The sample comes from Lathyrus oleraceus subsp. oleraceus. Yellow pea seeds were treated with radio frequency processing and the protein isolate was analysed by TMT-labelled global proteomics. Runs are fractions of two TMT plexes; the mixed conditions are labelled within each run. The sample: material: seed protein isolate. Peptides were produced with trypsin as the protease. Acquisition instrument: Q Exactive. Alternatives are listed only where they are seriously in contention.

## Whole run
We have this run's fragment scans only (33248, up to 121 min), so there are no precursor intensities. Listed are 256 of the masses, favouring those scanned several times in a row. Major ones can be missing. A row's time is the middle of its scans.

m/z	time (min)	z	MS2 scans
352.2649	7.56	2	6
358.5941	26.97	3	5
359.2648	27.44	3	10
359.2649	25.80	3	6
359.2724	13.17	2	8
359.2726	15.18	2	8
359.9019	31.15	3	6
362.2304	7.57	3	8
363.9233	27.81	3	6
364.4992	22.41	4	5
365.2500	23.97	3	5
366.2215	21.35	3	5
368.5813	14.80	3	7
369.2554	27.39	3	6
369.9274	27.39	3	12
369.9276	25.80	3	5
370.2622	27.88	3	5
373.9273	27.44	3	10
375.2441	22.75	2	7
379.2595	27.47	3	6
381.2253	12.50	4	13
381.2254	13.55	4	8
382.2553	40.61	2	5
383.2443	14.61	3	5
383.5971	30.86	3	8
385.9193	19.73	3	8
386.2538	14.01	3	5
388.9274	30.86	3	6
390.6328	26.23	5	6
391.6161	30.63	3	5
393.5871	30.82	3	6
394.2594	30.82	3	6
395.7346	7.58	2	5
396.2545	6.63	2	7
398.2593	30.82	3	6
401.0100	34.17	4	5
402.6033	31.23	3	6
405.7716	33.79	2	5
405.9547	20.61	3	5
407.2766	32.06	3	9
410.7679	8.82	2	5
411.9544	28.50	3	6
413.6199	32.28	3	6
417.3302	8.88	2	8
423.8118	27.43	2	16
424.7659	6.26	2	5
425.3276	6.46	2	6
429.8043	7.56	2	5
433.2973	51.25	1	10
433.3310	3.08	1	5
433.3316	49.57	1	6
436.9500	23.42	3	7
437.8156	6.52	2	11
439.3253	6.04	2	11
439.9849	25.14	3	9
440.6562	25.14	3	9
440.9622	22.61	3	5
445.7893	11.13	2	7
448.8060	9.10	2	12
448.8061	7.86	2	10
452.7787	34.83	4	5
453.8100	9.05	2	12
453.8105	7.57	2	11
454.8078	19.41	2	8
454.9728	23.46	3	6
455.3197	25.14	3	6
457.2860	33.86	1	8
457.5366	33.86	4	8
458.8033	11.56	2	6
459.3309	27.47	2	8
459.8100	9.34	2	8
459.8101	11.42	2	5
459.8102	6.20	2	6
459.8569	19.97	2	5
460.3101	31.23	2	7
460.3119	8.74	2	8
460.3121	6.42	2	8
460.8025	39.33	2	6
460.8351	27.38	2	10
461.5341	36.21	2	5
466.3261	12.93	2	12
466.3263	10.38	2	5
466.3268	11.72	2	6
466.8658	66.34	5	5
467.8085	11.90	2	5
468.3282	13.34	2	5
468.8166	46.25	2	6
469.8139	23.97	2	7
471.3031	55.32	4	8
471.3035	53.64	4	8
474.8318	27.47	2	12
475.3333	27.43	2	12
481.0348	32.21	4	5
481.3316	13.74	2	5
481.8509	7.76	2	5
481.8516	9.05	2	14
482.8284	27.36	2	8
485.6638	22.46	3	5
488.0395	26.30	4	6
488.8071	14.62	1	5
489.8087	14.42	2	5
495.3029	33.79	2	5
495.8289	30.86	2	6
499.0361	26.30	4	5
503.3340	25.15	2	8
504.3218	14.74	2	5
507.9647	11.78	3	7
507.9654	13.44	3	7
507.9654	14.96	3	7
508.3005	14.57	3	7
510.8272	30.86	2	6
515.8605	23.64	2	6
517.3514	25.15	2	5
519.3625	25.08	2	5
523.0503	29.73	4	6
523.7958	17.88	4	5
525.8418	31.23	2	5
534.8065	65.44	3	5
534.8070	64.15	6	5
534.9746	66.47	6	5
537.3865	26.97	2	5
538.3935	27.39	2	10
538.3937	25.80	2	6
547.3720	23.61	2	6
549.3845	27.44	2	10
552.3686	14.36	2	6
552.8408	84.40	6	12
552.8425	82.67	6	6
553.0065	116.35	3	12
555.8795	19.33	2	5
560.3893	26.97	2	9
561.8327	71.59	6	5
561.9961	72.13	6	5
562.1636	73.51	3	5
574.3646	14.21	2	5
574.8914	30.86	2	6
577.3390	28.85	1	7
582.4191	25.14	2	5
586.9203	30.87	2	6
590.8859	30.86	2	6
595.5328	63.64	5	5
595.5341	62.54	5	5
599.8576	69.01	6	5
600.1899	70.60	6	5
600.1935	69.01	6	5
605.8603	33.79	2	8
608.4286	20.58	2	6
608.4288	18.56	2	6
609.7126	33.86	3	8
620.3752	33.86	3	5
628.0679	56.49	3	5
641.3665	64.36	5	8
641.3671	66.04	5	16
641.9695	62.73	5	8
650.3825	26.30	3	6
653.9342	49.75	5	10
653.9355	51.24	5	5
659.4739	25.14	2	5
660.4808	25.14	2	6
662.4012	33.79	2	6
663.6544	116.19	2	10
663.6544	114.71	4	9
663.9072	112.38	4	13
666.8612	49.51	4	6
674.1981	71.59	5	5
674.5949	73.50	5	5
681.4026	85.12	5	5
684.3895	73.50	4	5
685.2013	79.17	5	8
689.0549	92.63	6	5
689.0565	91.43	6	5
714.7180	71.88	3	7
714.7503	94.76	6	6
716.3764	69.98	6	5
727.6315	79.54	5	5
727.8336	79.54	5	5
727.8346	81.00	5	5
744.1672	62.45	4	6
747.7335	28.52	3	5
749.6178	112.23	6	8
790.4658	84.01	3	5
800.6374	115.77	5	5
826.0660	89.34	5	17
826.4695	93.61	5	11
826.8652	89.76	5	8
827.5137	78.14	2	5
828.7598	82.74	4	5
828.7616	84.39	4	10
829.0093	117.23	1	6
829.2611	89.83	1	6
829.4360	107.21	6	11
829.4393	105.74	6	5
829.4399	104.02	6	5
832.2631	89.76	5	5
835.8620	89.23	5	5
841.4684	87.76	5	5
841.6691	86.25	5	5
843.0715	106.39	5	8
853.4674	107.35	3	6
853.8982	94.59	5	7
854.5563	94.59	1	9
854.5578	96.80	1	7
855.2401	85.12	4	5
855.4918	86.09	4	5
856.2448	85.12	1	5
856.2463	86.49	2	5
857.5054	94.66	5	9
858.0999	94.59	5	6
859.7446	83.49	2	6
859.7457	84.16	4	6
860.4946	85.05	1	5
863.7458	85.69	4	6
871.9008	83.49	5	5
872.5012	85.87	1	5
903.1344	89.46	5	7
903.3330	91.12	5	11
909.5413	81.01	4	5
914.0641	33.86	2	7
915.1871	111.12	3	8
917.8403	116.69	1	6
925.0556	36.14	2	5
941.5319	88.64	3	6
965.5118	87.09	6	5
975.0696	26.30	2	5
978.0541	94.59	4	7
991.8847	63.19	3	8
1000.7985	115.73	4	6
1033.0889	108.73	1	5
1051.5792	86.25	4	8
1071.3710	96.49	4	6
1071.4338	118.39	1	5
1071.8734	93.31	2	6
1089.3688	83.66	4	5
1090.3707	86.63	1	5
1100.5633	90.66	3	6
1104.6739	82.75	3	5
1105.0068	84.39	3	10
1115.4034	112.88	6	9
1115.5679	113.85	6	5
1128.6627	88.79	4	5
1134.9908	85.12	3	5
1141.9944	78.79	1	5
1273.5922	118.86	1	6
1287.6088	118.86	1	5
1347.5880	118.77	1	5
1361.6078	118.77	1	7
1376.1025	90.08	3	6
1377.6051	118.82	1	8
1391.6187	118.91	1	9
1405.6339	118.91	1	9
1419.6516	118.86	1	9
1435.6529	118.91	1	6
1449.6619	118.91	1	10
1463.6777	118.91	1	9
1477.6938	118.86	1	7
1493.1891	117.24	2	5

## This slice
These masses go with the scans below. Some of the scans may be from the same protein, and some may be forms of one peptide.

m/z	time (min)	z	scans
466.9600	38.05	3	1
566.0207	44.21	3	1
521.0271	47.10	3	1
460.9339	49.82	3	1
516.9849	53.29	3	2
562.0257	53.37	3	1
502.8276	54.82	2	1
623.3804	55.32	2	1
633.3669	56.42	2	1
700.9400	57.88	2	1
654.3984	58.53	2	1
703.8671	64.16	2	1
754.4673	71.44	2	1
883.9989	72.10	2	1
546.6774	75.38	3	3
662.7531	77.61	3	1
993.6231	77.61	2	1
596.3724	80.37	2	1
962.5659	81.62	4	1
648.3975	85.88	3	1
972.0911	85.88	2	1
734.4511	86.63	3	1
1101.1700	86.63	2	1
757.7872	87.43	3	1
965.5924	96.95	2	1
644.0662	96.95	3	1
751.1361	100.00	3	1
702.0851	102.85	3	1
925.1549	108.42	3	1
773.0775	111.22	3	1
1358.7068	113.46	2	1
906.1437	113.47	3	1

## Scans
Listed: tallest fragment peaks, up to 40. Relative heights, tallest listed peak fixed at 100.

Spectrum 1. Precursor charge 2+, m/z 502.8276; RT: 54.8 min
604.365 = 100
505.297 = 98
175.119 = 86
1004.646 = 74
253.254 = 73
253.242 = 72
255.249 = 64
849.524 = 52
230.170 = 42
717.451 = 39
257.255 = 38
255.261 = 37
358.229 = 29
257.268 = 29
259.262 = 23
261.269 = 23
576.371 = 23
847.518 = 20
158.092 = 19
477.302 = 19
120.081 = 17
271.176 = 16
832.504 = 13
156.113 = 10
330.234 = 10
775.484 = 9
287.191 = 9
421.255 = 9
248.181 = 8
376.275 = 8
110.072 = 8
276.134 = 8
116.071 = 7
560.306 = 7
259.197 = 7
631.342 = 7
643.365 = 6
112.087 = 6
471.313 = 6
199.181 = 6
Candidate: (tmt)-GAFVLLR
Confidence: firm, 99%
Other contenders: none found
What each peak is: 175.119 [y1], 287.191 [b1], 358.229 [b2], 505.297 [b3], 604.365 [b4], 717.451 [b5], 158.092 [y1-NH3], 271.176 [y2-NH3], 259.197 [a1], 330.234 [a2], 477.302 [a3], 576.371 [a4], 1004.646 [parent], 112.087 [immonium R-NH3], 120.081 [immonium F], 230.170 [whole tag]

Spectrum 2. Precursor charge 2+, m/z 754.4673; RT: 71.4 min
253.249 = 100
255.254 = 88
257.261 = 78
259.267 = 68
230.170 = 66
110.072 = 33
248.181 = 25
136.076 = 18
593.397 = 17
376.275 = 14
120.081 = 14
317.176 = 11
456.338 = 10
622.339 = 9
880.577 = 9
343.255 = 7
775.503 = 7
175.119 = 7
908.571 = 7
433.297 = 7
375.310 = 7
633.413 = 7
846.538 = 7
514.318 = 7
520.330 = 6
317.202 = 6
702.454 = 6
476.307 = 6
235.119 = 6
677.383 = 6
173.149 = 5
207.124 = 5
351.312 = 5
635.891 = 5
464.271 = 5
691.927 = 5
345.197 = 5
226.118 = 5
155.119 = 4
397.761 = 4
Candidate: (tmt)-SFASIVNALK(tmt)
Confidence: good, 90%
Other contenders: none found
What each peak is: 376.275 [y1], 317.202 [b1], 464.271 [b2], 622.339 [b4], 514.318 [y8-NH3++], 120.081 [immonium F], 230.170 [whole tag]

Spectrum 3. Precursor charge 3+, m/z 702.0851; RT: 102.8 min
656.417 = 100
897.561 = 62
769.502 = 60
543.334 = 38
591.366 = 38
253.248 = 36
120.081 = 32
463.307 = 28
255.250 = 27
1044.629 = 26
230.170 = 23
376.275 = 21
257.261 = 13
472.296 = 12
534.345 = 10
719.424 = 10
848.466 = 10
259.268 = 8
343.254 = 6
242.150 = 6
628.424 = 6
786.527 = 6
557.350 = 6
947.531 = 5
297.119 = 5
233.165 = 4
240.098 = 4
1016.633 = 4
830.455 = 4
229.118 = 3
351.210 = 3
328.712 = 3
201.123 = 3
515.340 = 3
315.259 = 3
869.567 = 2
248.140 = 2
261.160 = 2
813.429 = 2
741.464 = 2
Candidate: (tmt)-IEALIQFIVEQGASK(tmt)
Confidence: firm, 99%
Other contenders: none found
What each peak is: 376.275 [y1], 463.307 [y2], 534.345 [y3], 591.366 [y4], 719.424 [y5], 848.466 [y6], 947.531 [y7], 343.254 [b1], 472.296 [b2], 543.334 [b3], 656.417 [b4], 769.502 [b5], 897.561 [b6], 1044.629 [b7], 351.210 [y5-H2O++], 830.455 [y6-H2O], 315.259 [a1], 515.340 [a3], 628.424 [a4], 869.567 [a6], 1016.633 [a7], 201.123 [internal-VE-CO], 229.118 [internal-VE], 233.165 [internal-FI-CO], 242.150 [internal-IQ], 261.160 [internal-FI], 120.081 [immonium F], 230.170 [whole tag]

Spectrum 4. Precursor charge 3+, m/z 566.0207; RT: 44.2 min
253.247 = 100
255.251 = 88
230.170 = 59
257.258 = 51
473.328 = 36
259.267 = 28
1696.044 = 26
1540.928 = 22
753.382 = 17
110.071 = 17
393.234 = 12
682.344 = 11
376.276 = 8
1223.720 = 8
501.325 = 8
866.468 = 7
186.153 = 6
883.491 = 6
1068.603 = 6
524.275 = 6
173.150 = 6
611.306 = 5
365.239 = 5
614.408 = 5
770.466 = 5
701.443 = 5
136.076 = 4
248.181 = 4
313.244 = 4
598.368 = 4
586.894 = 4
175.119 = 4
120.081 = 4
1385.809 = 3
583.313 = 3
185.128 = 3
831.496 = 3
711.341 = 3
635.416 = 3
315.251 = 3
Candidate: (tmt)-YMSAALK(tmt)PK(tmt)
Confidence: firm, 99%
Other contenders: none found
What each peak is: 376.276 [y1], 473.328 [y2], 586.894 [y7++], 393.234 [b1], 524.275 [b2], 611.306 [b3], 682.344 [b4], 753.382 [b5], 866.468 [b6], 1223.720 [b7], 365.239 [a1], 583.313 [a3], 1696.044 [parent], 136.076 [immonium Y], 230.170 [whole tag]

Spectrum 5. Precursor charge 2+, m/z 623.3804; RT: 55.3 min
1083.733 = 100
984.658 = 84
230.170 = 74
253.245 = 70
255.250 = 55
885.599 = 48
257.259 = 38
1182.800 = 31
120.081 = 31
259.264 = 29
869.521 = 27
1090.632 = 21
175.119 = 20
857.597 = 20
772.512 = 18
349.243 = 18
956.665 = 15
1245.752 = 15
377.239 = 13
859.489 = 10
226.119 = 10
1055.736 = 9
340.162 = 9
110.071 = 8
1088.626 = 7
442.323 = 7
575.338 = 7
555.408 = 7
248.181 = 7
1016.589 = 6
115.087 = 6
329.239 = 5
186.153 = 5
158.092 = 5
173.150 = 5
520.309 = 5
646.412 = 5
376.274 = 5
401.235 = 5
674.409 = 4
Candidate: (tmt)-FPTVQGIVR
Confidence: firm, 99%
Other contenders: none found
What each peak is: 175.119 [y1], 869.521 [y8], 377.239 [b1], 575.338 [b3], 674.409 [b4], 859.489 [b6], 158.092 [y1-NH3], 349.243 [a1], 646.412 [a4], 1245.752 [parent], 120.081 [immonium F], 230.170 [whole tag]

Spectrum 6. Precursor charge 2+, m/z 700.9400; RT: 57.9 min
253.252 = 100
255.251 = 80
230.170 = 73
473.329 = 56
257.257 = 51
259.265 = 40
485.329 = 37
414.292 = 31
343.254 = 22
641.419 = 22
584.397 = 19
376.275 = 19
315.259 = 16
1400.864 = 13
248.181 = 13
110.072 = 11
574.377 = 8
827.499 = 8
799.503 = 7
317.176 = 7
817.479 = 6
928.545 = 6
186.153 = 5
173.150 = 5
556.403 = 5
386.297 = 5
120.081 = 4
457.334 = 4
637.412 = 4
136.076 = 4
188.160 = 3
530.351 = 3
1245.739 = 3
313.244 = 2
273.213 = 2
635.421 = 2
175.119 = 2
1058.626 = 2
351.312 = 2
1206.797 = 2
Candidate: (tmt)-LAAVGWTPK(tmt)
Confidence: firm, 99%
Other contenders: none found
What each peak is: 376.275 [y1], 473.329 [y2], 574.377 [y3], 817.479 [y5], 1058.626 [y8], 343.254 [b1], 414.292 [b2], 485.329 [b3], 584.397 [b4], 641.419 [b5], 827.499 [b6], 928.545 [b7], 315.259 [a1], 386.297 [a2], 457.334 [a3], 556.403 [a4], 799.503 [a6], 1400.864 [parent], 230.170 [whole tag]

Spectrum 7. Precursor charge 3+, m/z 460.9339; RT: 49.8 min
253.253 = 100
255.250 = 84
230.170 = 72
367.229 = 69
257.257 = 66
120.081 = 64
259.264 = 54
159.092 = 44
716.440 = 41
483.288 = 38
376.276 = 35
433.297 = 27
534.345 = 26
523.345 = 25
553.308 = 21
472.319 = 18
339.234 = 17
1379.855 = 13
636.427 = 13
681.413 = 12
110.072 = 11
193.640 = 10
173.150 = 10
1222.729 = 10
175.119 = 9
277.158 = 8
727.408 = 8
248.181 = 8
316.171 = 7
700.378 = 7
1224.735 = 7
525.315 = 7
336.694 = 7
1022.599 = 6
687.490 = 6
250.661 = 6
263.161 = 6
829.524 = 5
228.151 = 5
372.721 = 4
Candidate: (tmt)-HWFFTGK(tmt)
Confidence: firm, 99%
Other contenders: none found
What each peak is: 376.276 [y1], 433.297 [y2], 534.345 [y3], 681.413 [y4], 367.229 [b1], 553.308 [b2], 277.158 [b2++], 700.378 [b3], 339.234 [a1], 525.315 [a2], 110.072 [immonium H], 120.081 [immonium F], 159.092 [immonium W], 230.170 [whole tag]

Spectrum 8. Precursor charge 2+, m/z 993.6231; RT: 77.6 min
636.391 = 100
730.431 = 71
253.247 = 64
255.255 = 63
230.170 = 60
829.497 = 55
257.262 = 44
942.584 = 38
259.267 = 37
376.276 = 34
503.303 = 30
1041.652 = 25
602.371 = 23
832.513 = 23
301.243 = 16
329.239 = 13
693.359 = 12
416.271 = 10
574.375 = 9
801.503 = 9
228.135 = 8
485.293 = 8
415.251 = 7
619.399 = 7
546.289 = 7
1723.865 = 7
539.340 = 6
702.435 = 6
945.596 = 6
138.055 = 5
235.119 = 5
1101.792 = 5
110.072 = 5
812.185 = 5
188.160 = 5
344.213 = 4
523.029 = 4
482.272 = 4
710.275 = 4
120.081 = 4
Candidate: (tmt)-VSSVQVIVIPVPYK(tmt)
Confidence: firm, 99%
Other contenders: none found
What each peak is: 376.276 [y1], 539.340 [y2], 636.391 [y3], 832.513 [y5], 945.596 [y6], 329.239 [b1], 416.271 [b2], 503.303 [b3], 602.371 [b4], 730.431 [b5], 829.497 [b6], 942.584 [b7], 1041.652 [b8], 485.293 [b3-H2O], 301.243 [a1], 574.375 [a4], 702.435 [a5], 801.503 [a6], 228.135 [internal-VQ], 230.170 [whole tag]

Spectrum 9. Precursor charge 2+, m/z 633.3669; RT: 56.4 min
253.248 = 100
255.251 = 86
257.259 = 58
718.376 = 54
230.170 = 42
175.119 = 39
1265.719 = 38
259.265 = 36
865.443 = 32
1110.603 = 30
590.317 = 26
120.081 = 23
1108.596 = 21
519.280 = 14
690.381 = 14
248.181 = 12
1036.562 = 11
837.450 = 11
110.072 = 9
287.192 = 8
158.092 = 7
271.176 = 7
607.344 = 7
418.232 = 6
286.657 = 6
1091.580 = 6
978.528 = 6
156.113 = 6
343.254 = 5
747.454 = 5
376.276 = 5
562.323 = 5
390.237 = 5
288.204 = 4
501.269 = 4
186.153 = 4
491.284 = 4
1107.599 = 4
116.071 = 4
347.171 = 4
Candidate: (tmt)-GMTAQFLLR
Confidence: firm, 99%
Other contenders: none found
What each peak is: 175.119 [y1], 288.204 [y2], 747.454 [y6], 287.192 [b1], 418.232 [b2], 519.280 [b3], 590.317 [b4], 718.376 [b5], 865.443 [b6], 978.528 [b7], 158.092 [y1-NH3], 271.176 [y2-NH3], 501.269 [b3-H2O], 390.237 [a2], 491.284 [a3], 562.323 [a4], 690.381 [a5], 837.450 [a6], 1265.719 [parent], 347.171 [internal-AQF], 120.081 [immonium F], 230.170 [whole tag]

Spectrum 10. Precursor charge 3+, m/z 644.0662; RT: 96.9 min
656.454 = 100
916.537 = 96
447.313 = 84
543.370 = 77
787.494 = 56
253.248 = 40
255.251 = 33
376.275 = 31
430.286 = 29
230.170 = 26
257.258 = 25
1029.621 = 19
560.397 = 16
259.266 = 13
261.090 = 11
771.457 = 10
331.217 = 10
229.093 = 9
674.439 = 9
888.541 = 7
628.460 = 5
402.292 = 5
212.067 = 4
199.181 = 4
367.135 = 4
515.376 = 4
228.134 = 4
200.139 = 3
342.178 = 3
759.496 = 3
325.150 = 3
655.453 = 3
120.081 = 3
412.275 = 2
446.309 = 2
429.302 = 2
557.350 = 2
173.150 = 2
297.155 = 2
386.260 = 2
Candidate: (tmt)-TVLIMELINNIAK(tmt)
Confidence: firm, 99%
Other contenders: none found
What each peak is: 376.275 [y1], 447.313 [y2], 560.397 [y3], 674.439 [y4], 331.217 [b1], 430.286 [b2], 543.370 [b3], 656.454 [b4], 787.494 [b5], 916.537 [b6], 1029.621 [b7], 429.302 [y2-H2O], 771.457 [y5-NH3], 412.275 [b2-H2O], 402.292 [a2], 515.376 [a3], 628.460 [a4], 759.496 [a5], 888.541 [a6], 200.139 [internal-IN-CO], 228.134 [internal-IN], 229.093 [internal-NN], 261.090 [internal-ME], 342.178 [internal-INN], 230.170 [whole tag]

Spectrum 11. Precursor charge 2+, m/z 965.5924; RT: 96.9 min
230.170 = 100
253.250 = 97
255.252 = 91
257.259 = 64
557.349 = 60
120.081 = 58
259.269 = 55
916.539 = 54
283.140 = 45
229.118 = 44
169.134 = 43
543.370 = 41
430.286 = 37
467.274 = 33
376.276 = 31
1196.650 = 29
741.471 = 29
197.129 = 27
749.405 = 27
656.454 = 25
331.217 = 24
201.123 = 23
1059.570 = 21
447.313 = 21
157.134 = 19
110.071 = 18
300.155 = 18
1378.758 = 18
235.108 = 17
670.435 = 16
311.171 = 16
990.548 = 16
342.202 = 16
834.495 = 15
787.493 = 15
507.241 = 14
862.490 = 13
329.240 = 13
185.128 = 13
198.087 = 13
Same neutral mass as scan 10, in a different charge state and at about the same time. The peaks in common include scan 10's b1, b2, b3, b4, b5, b6, y1 and y2.
Candidate: (tmt)-TVLIMELINNIAK(tmt)
Confidence: firm, 99%
Other contenders: none found
What each peak is: 376.276 [y1], 447.313 [y2], 331.217 [b1], 430.286 [b2], 543.370 [b3], 656.454 [b4], 787.493 [b5], 916.539 [b6], 230.170 [whole tag]

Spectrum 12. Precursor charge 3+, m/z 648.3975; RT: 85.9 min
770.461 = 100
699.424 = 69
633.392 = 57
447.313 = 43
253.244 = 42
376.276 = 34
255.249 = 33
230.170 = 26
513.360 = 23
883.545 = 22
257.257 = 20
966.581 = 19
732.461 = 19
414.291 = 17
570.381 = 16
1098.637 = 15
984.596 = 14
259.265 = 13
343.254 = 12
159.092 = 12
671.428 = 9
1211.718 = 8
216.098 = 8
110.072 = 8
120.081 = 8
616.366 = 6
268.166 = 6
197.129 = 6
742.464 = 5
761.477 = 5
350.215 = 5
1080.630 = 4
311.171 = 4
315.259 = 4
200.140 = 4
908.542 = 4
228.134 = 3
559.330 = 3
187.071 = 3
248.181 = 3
Candidate: (tmt)-LAVGEALTNLVWAK(tmt)
Confidence: firm, 99%
Other contenders: none found
What each peak is: 376.276 [y1], 447.313 [y2], 633.392 [y3], 732.461 [y4], 343.254 [b1], 414.291 [b2], 513.360 [b3], 570.381 [b4], 699.424 [b5], 770.461 [b6], 883.545 [b7], 984.596 [b8], 1098.637 [b9], 1211.718 [b10], 616.366 [y3-NH3], 966.581 [b8-H2O], 1080.630 [b9-H2O], 315.259 [a1], 671.428 [a5], 742.464 [a6], 187.071 [internal-GE], 200.140 [internal-NL-CO], 216.098 [internal-TN], 228.134 [internal-NL], 159.092 [immonium W], 230.170 [whole tag]

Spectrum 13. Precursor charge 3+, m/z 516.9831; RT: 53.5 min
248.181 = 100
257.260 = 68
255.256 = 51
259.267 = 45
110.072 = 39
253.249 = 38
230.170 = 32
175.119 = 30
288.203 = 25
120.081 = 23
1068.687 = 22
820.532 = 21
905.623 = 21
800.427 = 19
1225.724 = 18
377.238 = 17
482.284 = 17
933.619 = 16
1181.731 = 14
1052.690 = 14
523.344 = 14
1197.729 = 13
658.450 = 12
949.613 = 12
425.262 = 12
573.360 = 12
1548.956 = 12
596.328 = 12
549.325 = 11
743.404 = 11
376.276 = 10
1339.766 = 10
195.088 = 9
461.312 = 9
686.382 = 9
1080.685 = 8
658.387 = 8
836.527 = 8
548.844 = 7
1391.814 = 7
Candidate: (tmt)-FATHGGLLFK(tmt)
Confidence: good, 95%
Other contenders: none found
What each peak is: 376.276 [y1], 523.344 [y2], 377.238 [b1], 549.325 [b3], 686.382 [b4], 743.404 [b5], 800.427 [b6], 658.387 [a4], 110.072 [immonium H], 120.081 [immonium F], 230.170 [whole tag]

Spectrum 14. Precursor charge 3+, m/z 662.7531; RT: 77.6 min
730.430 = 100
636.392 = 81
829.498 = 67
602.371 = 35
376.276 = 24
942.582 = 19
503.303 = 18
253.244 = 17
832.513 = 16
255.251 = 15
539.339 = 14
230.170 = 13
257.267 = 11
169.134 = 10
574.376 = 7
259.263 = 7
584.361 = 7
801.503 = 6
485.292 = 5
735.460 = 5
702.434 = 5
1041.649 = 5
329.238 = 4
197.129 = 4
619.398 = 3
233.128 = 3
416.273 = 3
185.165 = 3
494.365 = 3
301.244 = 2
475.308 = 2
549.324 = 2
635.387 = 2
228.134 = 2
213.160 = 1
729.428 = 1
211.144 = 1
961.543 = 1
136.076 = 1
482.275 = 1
Same neutral mass as scan 8, in a different charge state and at about the same time. Shared peaks include that scan's b5, b6, b7, b8, y1, y2, y3 and y5.
Candidate: (tmt)-VSSVQVIVIPVPYK(tmt)
Confidence: firm, 99%
Other contenders: none found
What each peak is: 376.276 [y1], 539.339 [y2], 636.392 [y3], 735.460 [y4], 832.513 [y5], 329.238 [b1], 416.273 [b2], 503.303 [b3], 602.371 [b4], 730.430 [b5], 829.498 [b6], 942.582 [b7], 1041.649 [b8], 485.292 [b3-H2O], 584.361 [b4-H2O], 301.244 [a1], 475.308 [a3], 574.376 [a4], 702.434 [a5], 801.503 [a6], 169.134 [internal-PV-CO], 185.165 [internal-VI-CO], 197.129 [internal-PV], 211.144 [internal-IP], 213.160 [internal-VI], 228.134 [internal-VQ], 136.076 [immonium Y], 230.170 [whole tag]

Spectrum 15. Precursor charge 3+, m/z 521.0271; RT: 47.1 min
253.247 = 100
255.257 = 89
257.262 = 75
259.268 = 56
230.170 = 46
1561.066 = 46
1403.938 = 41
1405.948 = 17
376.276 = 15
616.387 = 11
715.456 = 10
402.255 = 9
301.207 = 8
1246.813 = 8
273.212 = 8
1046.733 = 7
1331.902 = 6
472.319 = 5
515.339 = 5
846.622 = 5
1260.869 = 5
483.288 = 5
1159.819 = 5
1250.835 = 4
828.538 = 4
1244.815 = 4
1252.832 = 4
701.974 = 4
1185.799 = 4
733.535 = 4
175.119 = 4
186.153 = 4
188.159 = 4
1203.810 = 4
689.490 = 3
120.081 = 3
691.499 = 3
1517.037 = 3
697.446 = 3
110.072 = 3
Candidate: (tmt)-SSIVVK(tmt)LK(tmt)
Confidence: speculative, 30%
Other contenders: none found
What each peak is: 376.276 [y1], 846.622 [y3], 616.387 [b4], 715.456 [b5], 1185.799 [b7], 697.446 [b5-H2O], 1561.066 [parent], 230.170 [whole tag]

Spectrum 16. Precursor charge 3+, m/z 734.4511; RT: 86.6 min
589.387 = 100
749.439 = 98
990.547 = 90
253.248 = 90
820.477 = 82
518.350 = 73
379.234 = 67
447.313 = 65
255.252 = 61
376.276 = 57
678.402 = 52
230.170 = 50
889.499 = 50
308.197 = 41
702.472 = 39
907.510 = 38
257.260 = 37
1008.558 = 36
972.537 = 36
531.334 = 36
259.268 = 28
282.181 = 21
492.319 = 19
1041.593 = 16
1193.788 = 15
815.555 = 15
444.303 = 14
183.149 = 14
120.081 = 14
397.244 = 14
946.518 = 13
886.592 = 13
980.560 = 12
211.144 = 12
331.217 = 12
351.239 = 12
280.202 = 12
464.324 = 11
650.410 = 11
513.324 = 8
Candidate: (tmt)-TLSFAASTPPLALIAAAK(tmt)
Confidence: firm, 99%
Other contenders: none found
What each peak is: 376.276 [y1], 447.313 [y2], 518.350 [y3], 589.387 [y4], 702.472 [y5], 815.555 [y6], 886.592 [y7], 1193.788 [y10], 331.217 [b1], 444.303 [b2], 531.334 [b3], 678.402 [b4], 749.439 [b5], 820.477 [b6], 907.510 [b7], 1008.558 [b8], 513.324 [b3-H2O], 889.499 [b7-H2O], 990.547 [b8-H2O], 650.410 [a4], 980.560 [a8], 183.149 [internal-PL-CO], 211.144 [internal-PL], 282.181 [internal-PLA], 308.197 [internal-PPL], 379.234 [internal-PPLA], 492.319 [internal-PPLAL], 120.081 [immonium F], 230.170 [whole tag]

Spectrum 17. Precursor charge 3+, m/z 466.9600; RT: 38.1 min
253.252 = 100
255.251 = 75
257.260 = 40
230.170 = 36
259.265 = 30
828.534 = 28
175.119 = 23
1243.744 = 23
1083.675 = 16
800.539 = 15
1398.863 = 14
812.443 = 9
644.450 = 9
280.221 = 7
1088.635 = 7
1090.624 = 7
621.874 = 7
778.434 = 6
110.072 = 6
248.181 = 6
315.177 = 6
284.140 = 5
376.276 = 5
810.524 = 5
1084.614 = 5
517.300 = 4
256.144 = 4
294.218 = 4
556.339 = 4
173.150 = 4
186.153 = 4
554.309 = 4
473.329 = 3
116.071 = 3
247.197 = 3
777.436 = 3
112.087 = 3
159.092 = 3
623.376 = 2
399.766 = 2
Candidate: (tmt)-K(tmt)GPSPWLR
Confidence: firm, 99%
Other contenders: none found
What each peak is: 175.119 [y1], 812.443 [y7], 294.218 [b1++], 644.450 [b2], 828.534 [b4], 556.339 [b6++], 554.309 [y4-NH3], 810.524 [b4-H2O], 800.539 [a4], 1398.863 [parent], 112.087 [immonium R-NH3], 159.092 [immonium W], 230.170 [whole tag]

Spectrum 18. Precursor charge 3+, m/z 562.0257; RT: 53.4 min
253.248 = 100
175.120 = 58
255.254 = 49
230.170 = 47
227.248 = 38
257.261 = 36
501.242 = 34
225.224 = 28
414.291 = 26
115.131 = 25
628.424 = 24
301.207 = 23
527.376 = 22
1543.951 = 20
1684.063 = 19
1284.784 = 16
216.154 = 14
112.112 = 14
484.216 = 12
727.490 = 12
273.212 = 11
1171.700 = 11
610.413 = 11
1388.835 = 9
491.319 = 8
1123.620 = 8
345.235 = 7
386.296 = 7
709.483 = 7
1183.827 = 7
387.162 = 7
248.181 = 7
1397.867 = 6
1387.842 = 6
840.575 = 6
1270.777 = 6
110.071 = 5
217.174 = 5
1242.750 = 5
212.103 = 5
Candidate: (tmt)-AILSVLK(tmt)PNDR
Confidence: fair, 70%
Other contenders: none found
What each peak is: 175.120 [y1], 501.242 [y4], 1270.777 [y9], 301.207 [b1], 414.291 [b2], 527.376 [b3], 1183.827 [b7], 387.162 [y3-NH3], 484.216 [y4-NH3], 273.212 [a1], 386.296 [a2], 1684.063 [parent], 230.170 [whole tag]

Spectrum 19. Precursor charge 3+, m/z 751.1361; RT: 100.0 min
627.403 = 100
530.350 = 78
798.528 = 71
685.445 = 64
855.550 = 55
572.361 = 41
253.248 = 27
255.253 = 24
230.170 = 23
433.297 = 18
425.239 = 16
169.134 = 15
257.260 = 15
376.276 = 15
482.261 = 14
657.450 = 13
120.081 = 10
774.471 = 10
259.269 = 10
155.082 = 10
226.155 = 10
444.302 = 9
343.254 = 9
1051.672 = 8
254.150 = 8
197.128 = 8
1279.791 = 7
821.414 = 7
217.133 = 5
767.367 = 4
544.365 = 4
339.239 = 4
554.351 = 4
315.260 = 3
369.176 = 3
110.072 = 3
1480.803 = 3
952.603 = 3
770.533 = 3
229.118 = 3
Candidate: (tmt)-ITQIIGPVLDVVFPPGK(tmt)
Confidence: firm, 99%
Other contenders: none found
What each peak is: 376.276 [y1], 433.297 [y2], 530.350 [y3], 627.403 [y4], 774.471 [y5], 343.254 [b1], 444.302 [b2], 572.361 [b3], 685.445 [b4], 798.528 [b5], 855.550 [b6], 952.603 [b7], 1051.672 [b8], 1279.791 [b10], 554.351 [b3-H2O], 315.260 [a1], 544.365 [a3], 657.450 [a4], 770.533 [a5], 155.082 [internal-GP], 169.134 [internal-PV-CO], 197.128 [internal-PV], 229.118 [internal-LD], 254.150 [internal-GPV], 425.239 [internal-PVLD], 120.081 [immonium F], 230.170 [whole tag]

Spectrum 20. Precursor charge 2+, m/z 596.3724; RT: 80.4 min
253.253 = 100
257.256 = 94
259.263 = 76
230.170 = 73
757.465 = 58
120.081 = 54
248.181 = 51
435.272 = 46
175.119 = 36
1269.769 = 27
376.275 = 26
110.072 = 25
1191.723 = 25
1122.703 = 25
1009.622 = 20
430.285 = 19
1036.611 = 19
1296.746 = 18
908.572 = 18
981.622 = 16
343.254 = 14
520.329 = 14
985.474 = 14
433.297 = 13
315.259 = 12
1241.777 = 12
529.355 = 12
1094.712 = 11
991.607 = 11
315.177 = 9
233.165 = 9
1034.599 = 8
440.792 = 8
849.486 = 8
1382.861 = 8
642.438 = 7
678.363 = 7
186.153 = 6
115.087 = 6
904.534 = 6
Candidate: (tmt)-LSVLDFLR
Confidence: firm, 99%
Other contenders: none found
What each peak is: 175.119 [y1], 435.272 [y3], 849.486 [y7], 343.254 [b1], 430.285 [b2], 529.355 [b3], 642.438 [b4], 757.465 [b5], 904.534 [b6], 315.259 [a1], 1191.723 [parent], 120.081 [immonium F], 230.170 [whole tag]

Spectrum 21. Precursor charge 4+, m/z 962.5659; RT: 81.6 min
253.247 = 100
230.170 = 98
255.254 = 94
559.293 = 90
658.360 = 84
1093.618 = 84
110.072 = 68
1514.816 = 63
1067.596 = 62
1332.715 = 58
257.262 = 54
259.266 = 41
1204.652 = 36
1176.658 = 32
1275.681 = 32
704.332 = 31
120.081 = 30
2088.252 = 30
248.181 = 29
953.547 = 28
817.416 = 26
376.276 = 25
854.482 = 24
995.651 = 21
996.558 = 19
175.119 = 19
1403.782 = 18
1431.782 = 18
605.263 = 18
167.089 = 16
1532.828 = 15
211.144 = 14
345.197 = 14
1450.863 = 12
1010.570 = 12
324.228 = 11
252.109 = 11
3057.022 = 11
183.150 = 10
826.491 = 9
Candidate: (tmt)-DVDVPVVGGHAGVTILPLLSQVK(tmt)PPSSFTTK(tmt) as its M+1 isotope
Confidence: firm, 98%
Other contenders: none found
What each peak is: 376.276 [y1], 996.558 [y7], 1093.618 [y8], 1450.863 [y9], 2088.252 [y15], 345.197 [b1], 559.293 [b3], 658.360 [b4], 854.482 [b6], 953.547 [b7], 1010.570 [b8], 1067.596 [b9], 1204.652 [b10], 1275.681 [b11], 1332.715 [b12], 1431.782 [b13], 1532.828 [b14], 1514.816 [b14-H2O], 826.491 [a6], 1176.658 [a10], 1403.782 [a13], 183.150 [internal-LP-CO], 211.144 [internal-LP], 252.109 [internal-GGH], 324.228 [internal-ILP], 110.072 [immonium H], 120.081 [immonium F], 230.170 [whole tag]

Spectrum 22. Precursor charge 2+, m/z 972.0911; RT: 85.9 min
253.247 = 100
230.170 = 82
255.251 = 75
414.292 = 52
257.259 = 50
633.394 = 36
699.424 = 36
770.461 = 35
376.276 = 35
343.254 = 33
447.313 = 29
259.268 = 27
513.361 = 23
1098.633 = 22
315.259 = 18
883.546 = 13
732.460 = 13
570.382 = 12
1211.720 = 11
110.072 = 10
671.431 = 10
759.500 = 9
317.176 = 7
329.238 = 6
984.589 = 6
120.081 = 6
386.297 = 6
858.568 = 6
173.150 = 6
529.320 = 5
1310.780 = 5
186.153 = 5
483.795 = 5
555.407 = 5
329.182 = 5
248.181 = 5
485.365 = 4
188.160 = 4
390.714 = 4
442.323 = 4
The same neutral mass as scan 12, in a different charge state and at about the same time. The peaks in common include scan 12's b7, b8, b9, b10, y1, y2, y3 and y4.
Candidate: (tmt)-LAVGEALTNLVWAK(tmt)
Confidence: firm, 99%
Other contenders: none found
What each peak is: 376.276 [y1], 447.313 [y2], 633.394 [y3], 732.460 [y4], 343.254 [b1], 414.292 [b2], 513.361 [b3], 570.382 [b4], 699.424 [b5], 770.461 [b6], 883.546 [b7], 984.589 [b8], 1098.633 [b9], 1211.720 [b10], 1310.780 [b11], 315.259 [a1], 386.297 [a2], 485.365 [a3], 671.431 [a5], 329.182 [internal-LTN], 230.170 [whole tag]

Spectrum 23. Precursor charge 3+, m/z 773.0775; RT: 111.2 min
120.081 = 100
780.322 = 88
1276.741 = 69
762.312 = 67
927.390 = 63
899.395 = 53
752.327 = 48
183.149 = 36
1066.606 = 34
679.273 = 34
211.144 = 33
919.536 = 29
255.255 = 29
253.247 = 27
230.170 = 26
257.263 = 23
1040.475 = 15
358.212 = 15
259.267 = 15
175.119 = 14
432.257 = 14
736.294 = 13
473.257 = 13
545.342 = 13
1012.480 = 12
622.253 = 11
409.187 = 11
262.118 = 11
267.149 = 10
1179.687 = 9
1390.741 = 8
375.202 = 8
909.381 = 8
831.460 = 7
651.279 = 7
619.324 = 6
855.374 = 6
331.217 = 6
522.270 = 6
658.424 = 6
Candidate: [+229.1629]-EGGC[+45.9877]GTFIPLFFNLIASVR as its M+1 isotope
Confidence: good, 90%
Other contenders: none found
What each peak is: 175.119 [y1], 432.257 [y4], 545.342 [y5], 658.424 [y6], 919.536 [y8], 1066.606 [y9], 1179.687 [y10], 1276.741 [y11], 473.257 [b3], 622.253 [b4], 679.273 [b5], 780.322 [b6], 927.390 [b7], 1040.475 [b8], 762.312 [b6-H2O], 909.381 [b7-H2O], 331.217 [a1], 651.279 [a5], 752.327 [a6], 899.395 [a7], 1012.480 [a8], 183.149 [internal-IP-CO], 211.144 [internal-IP], 262.118 [internal-FN], 358.212 [internal-FIP], 375.202 [internal-FNL], 409.187 [internal-FFN], 522.270 [internal-LFFN], 619.324 [internal-PLFFN], 120.081 [immonium F], 230.170 [whole tag]

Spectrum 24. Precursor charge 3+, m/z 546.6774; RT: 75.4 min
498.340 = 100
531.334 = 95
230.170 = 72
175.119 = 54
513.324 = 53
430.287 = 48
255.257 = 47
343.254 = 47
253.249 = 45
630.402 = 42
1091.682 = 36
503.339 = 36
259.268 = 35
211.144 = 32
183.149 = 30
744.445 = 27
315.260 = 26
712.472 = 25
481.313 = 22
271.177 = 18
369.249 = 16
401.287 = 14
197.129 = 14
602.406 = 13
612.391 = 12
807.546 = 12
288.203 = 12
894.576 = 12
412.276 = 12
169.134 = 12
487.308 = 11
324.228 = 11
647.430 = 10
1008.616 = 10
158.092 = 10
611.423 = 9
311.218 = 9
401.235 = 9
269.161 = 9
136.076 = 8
Candidate: none found

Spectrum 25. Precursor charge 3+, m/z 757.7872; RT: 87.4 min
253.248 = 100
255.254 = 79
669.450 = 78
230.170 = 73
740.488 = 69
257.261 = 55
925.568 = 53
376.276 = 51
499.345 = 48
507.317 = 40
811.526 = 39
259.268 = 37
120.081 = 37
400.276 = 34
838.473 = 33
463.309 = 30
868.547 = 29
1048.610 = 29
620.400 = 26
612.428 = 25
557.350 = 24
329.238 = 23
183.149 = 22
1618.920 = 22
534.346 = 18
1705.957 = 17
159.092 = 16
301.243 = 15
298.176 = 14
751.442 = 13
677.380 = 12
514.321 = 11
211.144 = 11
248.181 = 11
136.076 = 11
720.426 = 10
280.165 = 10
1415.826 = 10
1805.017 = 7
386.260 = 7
Candidate: (tmt)-VAVLGAAGGIGQPLSMLMK(tmt)
Confidence: firm, 99%
Other contenders: none found
What each peak is: 376.276 [y1], 507.317 [y2], 620.400 [y3], 751.442 [y4], 838.473 [y5], 1048.610 [y7], 329.238 [b1], 400.276 [b2], 499.345 [b3], 612.428 [b4], 669.450 [b5], 740.488 [b6], 811.526 [b7], 868.547 [b8], 925.568 [b9], 301.243 [a1], 183.149 [internal-PL-CO], 211.144 [internal-PL], 280.165 [internal-PLS-H2O], 298.176 [internal-PLS], 230.170 [whole tag]
Further peaks fit a co-eluting peptide: (tmt)-GVQYLNEIK(tmt)DSVVAGFQWASK(tmt)/4 at m/z 757.43, with 386.260 [b2], 463.309 [y2], 514.321 [b3], 534.346 [y3], 677.380 [b4], 720.426 [y4], 1618.920 [b10], 1705.957 [b11], 1805.017 [b12]

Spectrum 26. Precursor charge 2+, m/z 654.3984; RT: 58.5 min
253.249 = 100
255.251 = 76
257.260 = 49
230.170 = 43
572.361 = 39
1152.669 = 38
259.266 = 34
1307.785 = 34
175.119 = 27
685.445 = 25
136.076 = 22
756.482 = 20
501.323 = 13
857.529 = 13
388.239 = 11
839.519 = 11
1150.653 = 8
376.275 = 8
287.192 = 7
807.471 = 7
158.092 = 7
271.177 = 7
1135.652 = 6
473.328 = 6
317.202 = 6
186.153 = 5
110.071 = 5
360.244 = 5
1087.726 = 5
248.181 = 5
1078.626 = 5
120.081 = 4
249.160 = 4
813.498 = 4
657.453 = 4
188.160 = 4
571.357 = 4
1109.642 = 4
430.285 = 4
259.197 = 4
Candidate: (tmt)-GTIALATYLR
Confidence: firm, 99%
Other contenders: none found
What each peak is: 175.119 [y1], 807.471 [y7], 287.192 [b1], 388.239 [b2], 501.323 [b3], 572.361 [b4], 685.445 [b5], 756.482 [b6], 857.529 [b7], 158.092 [y1-NH3], 271.177 [y2-NH3], 839.519 [b7-H2O], 259.197 [a1], 360.244 [a2], 473.328 [a3], 657.453 [a5], 1307.785 [parent], 136.076 [immonium Y], 230.170 [whole tag]

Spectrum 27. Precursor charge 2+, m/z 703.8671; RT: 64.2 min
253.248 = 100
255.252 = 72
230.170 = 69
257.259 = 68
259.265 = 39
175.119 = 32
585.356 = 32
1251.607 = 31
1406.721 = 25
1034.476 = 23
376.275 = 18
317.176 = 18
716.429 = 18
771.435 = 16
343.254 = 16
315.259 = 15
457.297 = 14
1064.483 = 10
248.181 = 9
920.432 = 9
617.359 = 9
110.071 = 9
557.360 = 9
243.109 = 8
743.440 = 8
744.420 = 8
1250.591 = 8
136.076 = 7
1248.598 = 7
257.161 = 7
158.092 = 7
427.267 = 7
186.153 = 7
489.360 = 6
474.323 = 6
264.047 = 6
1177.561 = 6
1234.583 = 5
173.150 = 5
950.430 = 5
Candidate: [+229.1629]-LNQWC[+45.9877]NVVR
Confidence: good, 90%
Other contenders: none found
What each peak is: 175.119 [y1], 950.430 [y7], 1064.483 [y8], 343.254 [b1], 457.297 [b2], 585.356 [b3], 771.435 [b4], 920.432 [b5], 1034.476 [b6], 158.092 [y1-NH3], 257.161 [y2-NH3], 315.259 [a1], 557.360 [a3], 743.440 [a4], 1406.721 [parent], 230.170 [whole tag]

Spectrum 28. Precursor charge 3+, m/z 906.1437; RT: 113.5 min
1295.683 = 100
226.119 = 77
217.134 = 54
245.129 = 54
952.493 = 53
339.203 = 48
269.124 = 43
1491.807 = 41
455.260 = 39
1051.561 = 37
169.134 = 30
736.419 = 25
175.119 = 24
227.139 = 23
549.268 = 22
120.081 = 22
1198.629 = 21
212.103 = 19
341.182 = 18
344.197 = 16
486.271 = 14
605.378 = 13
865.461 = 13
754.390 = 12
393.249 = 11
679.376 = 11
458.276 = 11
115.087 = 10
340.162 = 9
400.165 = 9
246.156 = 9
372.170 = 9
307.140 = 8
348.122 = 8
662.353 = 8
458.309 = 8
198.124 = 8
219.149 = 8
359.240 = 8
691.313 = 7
Candidate: (ac)-ALNPQLFPNGMPVPFVSEMFVLAR
Confidence: firm, 99%
Other contenders: none found
What each peak is: 175.119 [y1], 246.156 [y2], 359.240 [y3], 458.309 [y4], 605.378 [y5], 736.419 [y6], 865.461 [y7], 952.493 [y8], 1051.561 [y9], 1198.629 [y10], 1295.683 [y11], 1491.807 [y13], 227.139 [b2], 341.182 [b3], 679.376 [b6], 549.268 [b5-NH3], 662.353 [b6-NH3], 198.124 [internal-PQ-CO], 212.103 [internal-NP], 217.134 [internal-FP-CO], 226.119 [internal-PQ], 245.129 [internal-FP], 269.124 [internal-PNG], 339.203 [internal-PQL], 340.162 [internal-NPQ], 344.197 [internal-VPF], 348.122 [internal-SEM], 400.165 [internal-PNGM], 486.271 [internal-PQLF], 691.313 [internal-PFVSEM], 120.081 [immonium F]

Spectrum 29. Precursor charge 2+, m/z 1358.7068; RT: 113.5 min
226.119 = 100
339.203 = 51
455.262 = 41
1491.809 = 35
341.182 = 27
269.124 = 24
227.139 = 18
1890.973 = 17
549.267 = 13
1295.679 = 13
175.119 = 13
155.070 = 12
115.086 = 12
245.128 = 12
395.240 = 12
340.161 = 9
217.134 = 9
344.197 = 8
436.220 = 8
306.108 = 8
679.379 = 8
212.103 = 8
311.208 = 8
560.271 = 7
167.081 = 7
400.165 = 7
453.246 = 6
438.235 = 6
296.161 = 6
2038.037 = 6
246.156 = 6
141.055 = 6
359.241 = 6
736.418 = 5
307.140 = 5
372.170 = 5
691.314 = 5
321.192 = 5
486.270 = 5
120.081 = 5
The same neutral mass as scan 28, in a different charge state and at about the same time. The peaks in common include scan 28's b3, b6, y1, y2, y3, y6, y11 and y13.
Candidate: (ac)-ALNPQLFPNGMPVPFVSEMFVLAR
Confidence: good, 90%
Other contenders: none found
What each peak is: 175.119 [y1], 246.156 [y2], 359.241 [y3], 736.418 [y6], 1295.679 [y11], 1491.809 [y13], 1890.973 [y17], 2038.037 [y18], 227.139 [b2], 341.182 [b3], 438.235 [b4], 679.379 [b6], 549.267 [b5-NH3], 269.124 [internal-PNG], 339.203 [internal-PQL], 340.161 [internal-NPQ], 344.197 [internal-VPF], 400.165 [internal-PNGM], 453.246 [internal-LNPQ], 486.270 [internal-PQLF], 560.271 [internal-PFVSE], 691.314 [internal-PFVSEM], 120.081 [immonium F]

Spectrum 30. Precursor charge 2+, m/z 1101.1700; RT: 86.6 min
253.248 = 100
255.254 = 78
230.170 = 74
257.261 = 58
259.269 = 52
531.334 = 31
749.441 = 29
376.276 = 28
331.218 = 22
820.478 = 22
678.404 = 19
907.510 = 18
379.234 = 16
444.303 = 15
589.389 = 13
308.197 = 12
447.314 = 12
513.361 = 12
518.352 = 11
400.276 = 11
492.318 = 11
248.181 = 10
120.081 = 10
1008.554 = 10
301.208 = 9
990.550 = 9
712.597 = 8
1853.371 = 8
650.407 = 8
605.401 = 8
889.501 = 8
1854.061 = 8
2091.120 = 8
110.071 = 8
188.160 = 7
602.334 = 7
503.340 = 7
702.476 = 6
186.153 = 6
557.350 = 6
Same neutral mass as scan 16, at another charge and at about the same time. Shared peaks include scan 16's b6, b7, b8, y1, y2, y3, y4 and y5.
Candidate: (tmt)-TLSFAASTPPLALIAAAK(tmt)
Confidence: firm, 99%
Other contenders: none found
What each peak is: 376.276 [y1], 447.314 [y2], 518.352 [y3], 589.389 [y4], 702.476 [y5], 331.218 [b1], 444.303 [b2], 531.334 [b3], 678.404 [b4], 749.441 [b5], 820.478 [b6], 907.510 [b7], 1008.554 [b8], 889.501 [b7-H2O], 990.550 [b8-H2O], 503.340 [a3], 650.407 [a4], 308.197 [internal-PPL], 379.234 [internal-PPLA], 492.318 [internal-PPLAL], 605.401 [internal-PPLALI], 120.081 [immonium F], 230.170 [whole tag]

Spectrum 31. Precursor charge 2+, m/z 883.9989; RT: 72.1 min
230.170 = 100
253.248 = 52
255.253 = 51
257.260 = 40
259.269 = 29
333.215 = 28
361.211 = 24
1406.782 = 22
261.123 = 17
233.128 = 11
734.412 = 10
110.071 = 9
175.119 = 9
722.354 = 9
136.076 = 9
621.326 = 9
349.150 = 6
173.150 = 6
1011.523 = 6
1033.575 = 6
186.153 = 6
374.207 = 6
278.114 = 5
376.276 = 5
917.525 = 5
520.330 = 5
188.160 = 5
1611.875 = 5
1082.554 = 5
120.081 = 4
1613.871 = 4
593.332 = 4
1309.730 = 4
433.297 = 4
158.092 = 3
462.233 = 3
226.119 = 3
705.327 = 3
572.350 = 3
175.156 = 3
Candidate: (tmt)-MPYIYNALIVQGR
Confidence: firm, 99%
Other contenders: none found
What each peak is: 175.119 [y1], 572.350 [y5], 1033.575 [y9], 1309.730 [y11], 1406.782 [y12], 361.211 [b1], 621.326 [b3], 734.412 [b4], 1011.523 [b6], 1082.554 [b7], 158.092 [y1-NH3], 333.215 [a1], 593.332 [a3], 349.150 [internal-YNA], 374.207 [internal-PYI], 462.233 [internal-IYNA], 722.354 [internal-PYIYNA], 136.076 [immonium Y], 230.170 [whole tag]

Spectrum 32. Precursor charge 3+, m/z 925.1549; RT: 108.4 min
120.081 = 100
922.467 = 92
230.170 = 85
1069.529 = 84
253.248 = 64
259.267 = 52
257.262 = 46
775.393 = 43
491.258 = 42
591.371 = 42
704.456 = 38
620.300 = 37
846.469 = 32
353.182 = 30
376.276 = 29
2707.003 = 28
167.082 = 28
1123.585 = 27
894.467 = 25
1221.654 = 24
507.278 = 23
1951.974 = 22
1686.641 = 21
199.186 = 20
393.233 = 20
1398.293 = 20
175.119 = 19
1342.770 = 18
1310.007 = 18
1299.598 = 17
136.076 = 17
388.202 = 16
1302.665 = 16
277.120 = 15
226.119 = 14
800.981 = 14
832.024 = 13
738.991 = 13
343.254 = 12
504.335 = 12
Candidate: (tmt)-YNPNGFFPSVSIVFEILESQTR
Confidence: good, 90%
Other contenders: none found
What each peak is: 175.119 [y1], 491.258 [y4], 620.300 [y5], 846.469 [y7], 1221.654 [y10], 393.233 [b1], 507.278 [b2], 775.393 [b5], 922.467 [b6], 1069.529 [b7], 894.467 [a6], 277.120 [internal-FE], 120.081 [immonium F], 136.076 [immonium Y], 230.170 [whole tag]

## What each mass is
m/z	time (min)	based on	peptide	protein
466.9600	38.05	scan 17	(tmt)-K(tmt)GPSPWLR	phosphoribosylformylglycinamidine synthase (A0A9D4VG90)
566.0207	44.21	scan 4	(tmt)-YMSAALK(tmt)PK(tmt)	phosphoribosylformylglycinamidine synthase (A0A9D4VG90)
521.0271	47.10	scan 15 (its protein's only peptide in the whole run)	(tmt)-SSIVVK(tmt)LK(tmt) (only a guess)	Subtilisin-like protease (A0A9D4Y4U7), if the peptide is right (rests on one peptide)
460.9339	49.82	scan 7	(tmt)-HWFFTGK(tmt)	phosphoribosylformylglycinamidine synthase (A0A9D4VG90)
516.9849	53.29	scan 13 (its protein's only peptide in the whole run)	(tmt)-FATHGGLLFK(tmt)	H(+)-exporting diphosphatase (A0A9D4X9E0) (rests on one peptide)
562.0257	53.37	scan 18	(tmt)-AILSVLK(tmt)PNDR (uncertain)	-
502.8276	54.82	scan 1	(tmt)-GAFVLLR	glutamate--tRNA ligase (A0A9D4WDU0)
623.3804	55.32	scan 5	(tmt)-FPTVQGIVR	glutamate--tRNA ligase (A0A9D4WDU0)
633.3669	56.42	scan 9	(tmt)-GMTAQFLLR	Probable quinone oxidoreductase (A0A9D4VXP2)
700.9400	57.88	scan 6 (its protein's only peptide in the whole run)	(tmt)-LAAVGWTPK(tmt)	GDP-L-fucose synthase (A0A9D4XZB0) (rests on one peptide)
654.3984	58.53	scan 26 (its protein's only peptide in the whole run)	(tmt)-GTIALATYLR	60S ribosomal protein L21-2 (A0A9D4XPN1) (rests on one peptide)
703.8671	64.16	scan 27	[+229.1629]-LNQWC[+45.9877]NVVR	proline--tRNA ligase (A0A9D4XU55)
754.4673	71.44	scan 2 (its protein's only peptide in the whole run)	(tmt)-SFASIVNALK(tmt)	Uncharacterized protein (A0A9D4VQ33) (rests on one peptide)
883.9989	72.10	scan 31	(tmt)-MPYIYNALIVQGR	atpB
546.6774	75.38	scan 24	no label	-
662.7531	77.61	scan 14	(tmt)-VSSVQVIVIPVPYK(tmt)	proline--tRNA ligase (A0A9D4XU55)
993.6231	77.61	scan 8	(tmt)-VSSVQVIVIPVPYK(tmt)	proline--tRNA ligase (A0A9D4XU55)
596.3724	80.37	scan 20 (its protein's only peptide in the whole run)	(tmt)-LSVLDFLR	Methyltransferase type 11 domain-containing protein (A0A9D4ZTC1) (rests on one peptide)
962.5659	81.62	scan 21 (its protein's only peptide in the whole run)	(tmt)-DVDVPVVGGHAGVTILPLLSQVK(tmt)PPSSFTTK(tmt) as its M+1 isotope	Malate dehydrogenase (A0A9D4YJF5) (rests on one peptide)
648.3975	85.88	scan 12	(tmt)-LAVGEALTNLVWAK(tmt)	phosphoribosylformylglycinamidine synthase (A0A9D4VG90)
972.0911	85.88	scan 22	(tmt)-LAVGEALTNLVWAK(tmt)	phosphoribosylformylglycinamidine synthase (A0A9D4VG90)
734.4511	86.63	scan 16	(tmt)-TLSFAASTPPLALIAAAK(tmt)	glutamate--tRNA ligase (A0A9D4WDU0)
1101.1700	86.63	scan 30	(tmt)-TLSFAASTPPLALIAAAK(tmt)	glutamate--tRNA ligase (A0A9D4WDU0)
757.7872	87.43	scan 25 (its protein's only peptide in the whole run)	(tmt)-VAVLGAAGGIGQPLSMLMK(tmt)	Malate dehydrogenase (A0A9D4YJF5) (rests on one peptide)
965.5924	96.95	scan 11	(tmt)-TVLIMELINNIAK(tmt)	atpB
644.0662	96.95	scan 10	(tmt)-TVLIMELINNIAK(tmt)	atpB
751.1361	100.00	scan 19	(tmt)-ITQIIGPVLDVVFPPGK(tmt)	atpB
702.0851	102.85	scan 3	(tmt)-IEALIQFIVEQGASK(tmt)	glutamate--tRNA ligase (A0A9D4WDU0)
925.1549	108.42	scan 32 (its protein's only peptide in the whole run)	(tmt)-YNPNGFFPSVSIVFEILESQTR	Hydroxyisourate hydrolase (A0A9D5AV60) (rests on one peptide)
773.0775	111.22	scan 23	[+229.1629]-EGGC[+45.9877]GTFIPLFFNLIASVR as its M+1 isotope	Uncharacterized protein (A0A9D4XH58)
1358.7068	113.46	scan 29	(ac)-ALNPQLFPNGMPVPFVSEMFVLAR	Uncharacterized protein (A0A9D4XH58)
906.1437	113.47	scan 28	(ac)-ALNPQLFPNGMPVPFVSEMFVLAR	Uncharacterized protein (A0A9D4XH58)

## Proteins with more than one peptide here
- Scans 1, 3, 5, 16 and 30: 4 peptides of glutamate--tRNA ligase (KIW84_064246, A0A9D4WDU0). These scans cover residues 5-22, 52-58, 482-490 and 495-509 of its 733 residues.
- Scans 4, 7, 12, 17 and 22: 4 peptides of phosphoribosylformylglycinamidine synthase (KIW84_070666, A0A9D4VG90). These scans cover residues 319-325, 824-837, 1134-1142 and 1393-1400 of its 1410 residues.
- Scans 8, 14 and 27: 2 peptides of proline--tRNA ligase (KIW84_030807, A0A9D4XU55). These scans cover residues 180-188 and 333-346 of its 533 residues.
- Scans 10, 11, 19 and 31: 3 peptides of ATP synthase subunit beta, chloroplastic (atpB, P05037). These scans cover residues 23-52 and 179-191 of its 491 residues.
- Scans 21 and 25: 2 peptides of Malate dehydrogenase (KIW84_025062, A0A9D4YJF5). These scans cover residues 49-67 and 213-243 of its 358 residues.
- Scans 23, 28 and 29: 2 peptides of Uncharacterized protein (KIW84_043309, A0A9D4XH58). These scans cover residues 2-25 and 122-140 of its 208 residues.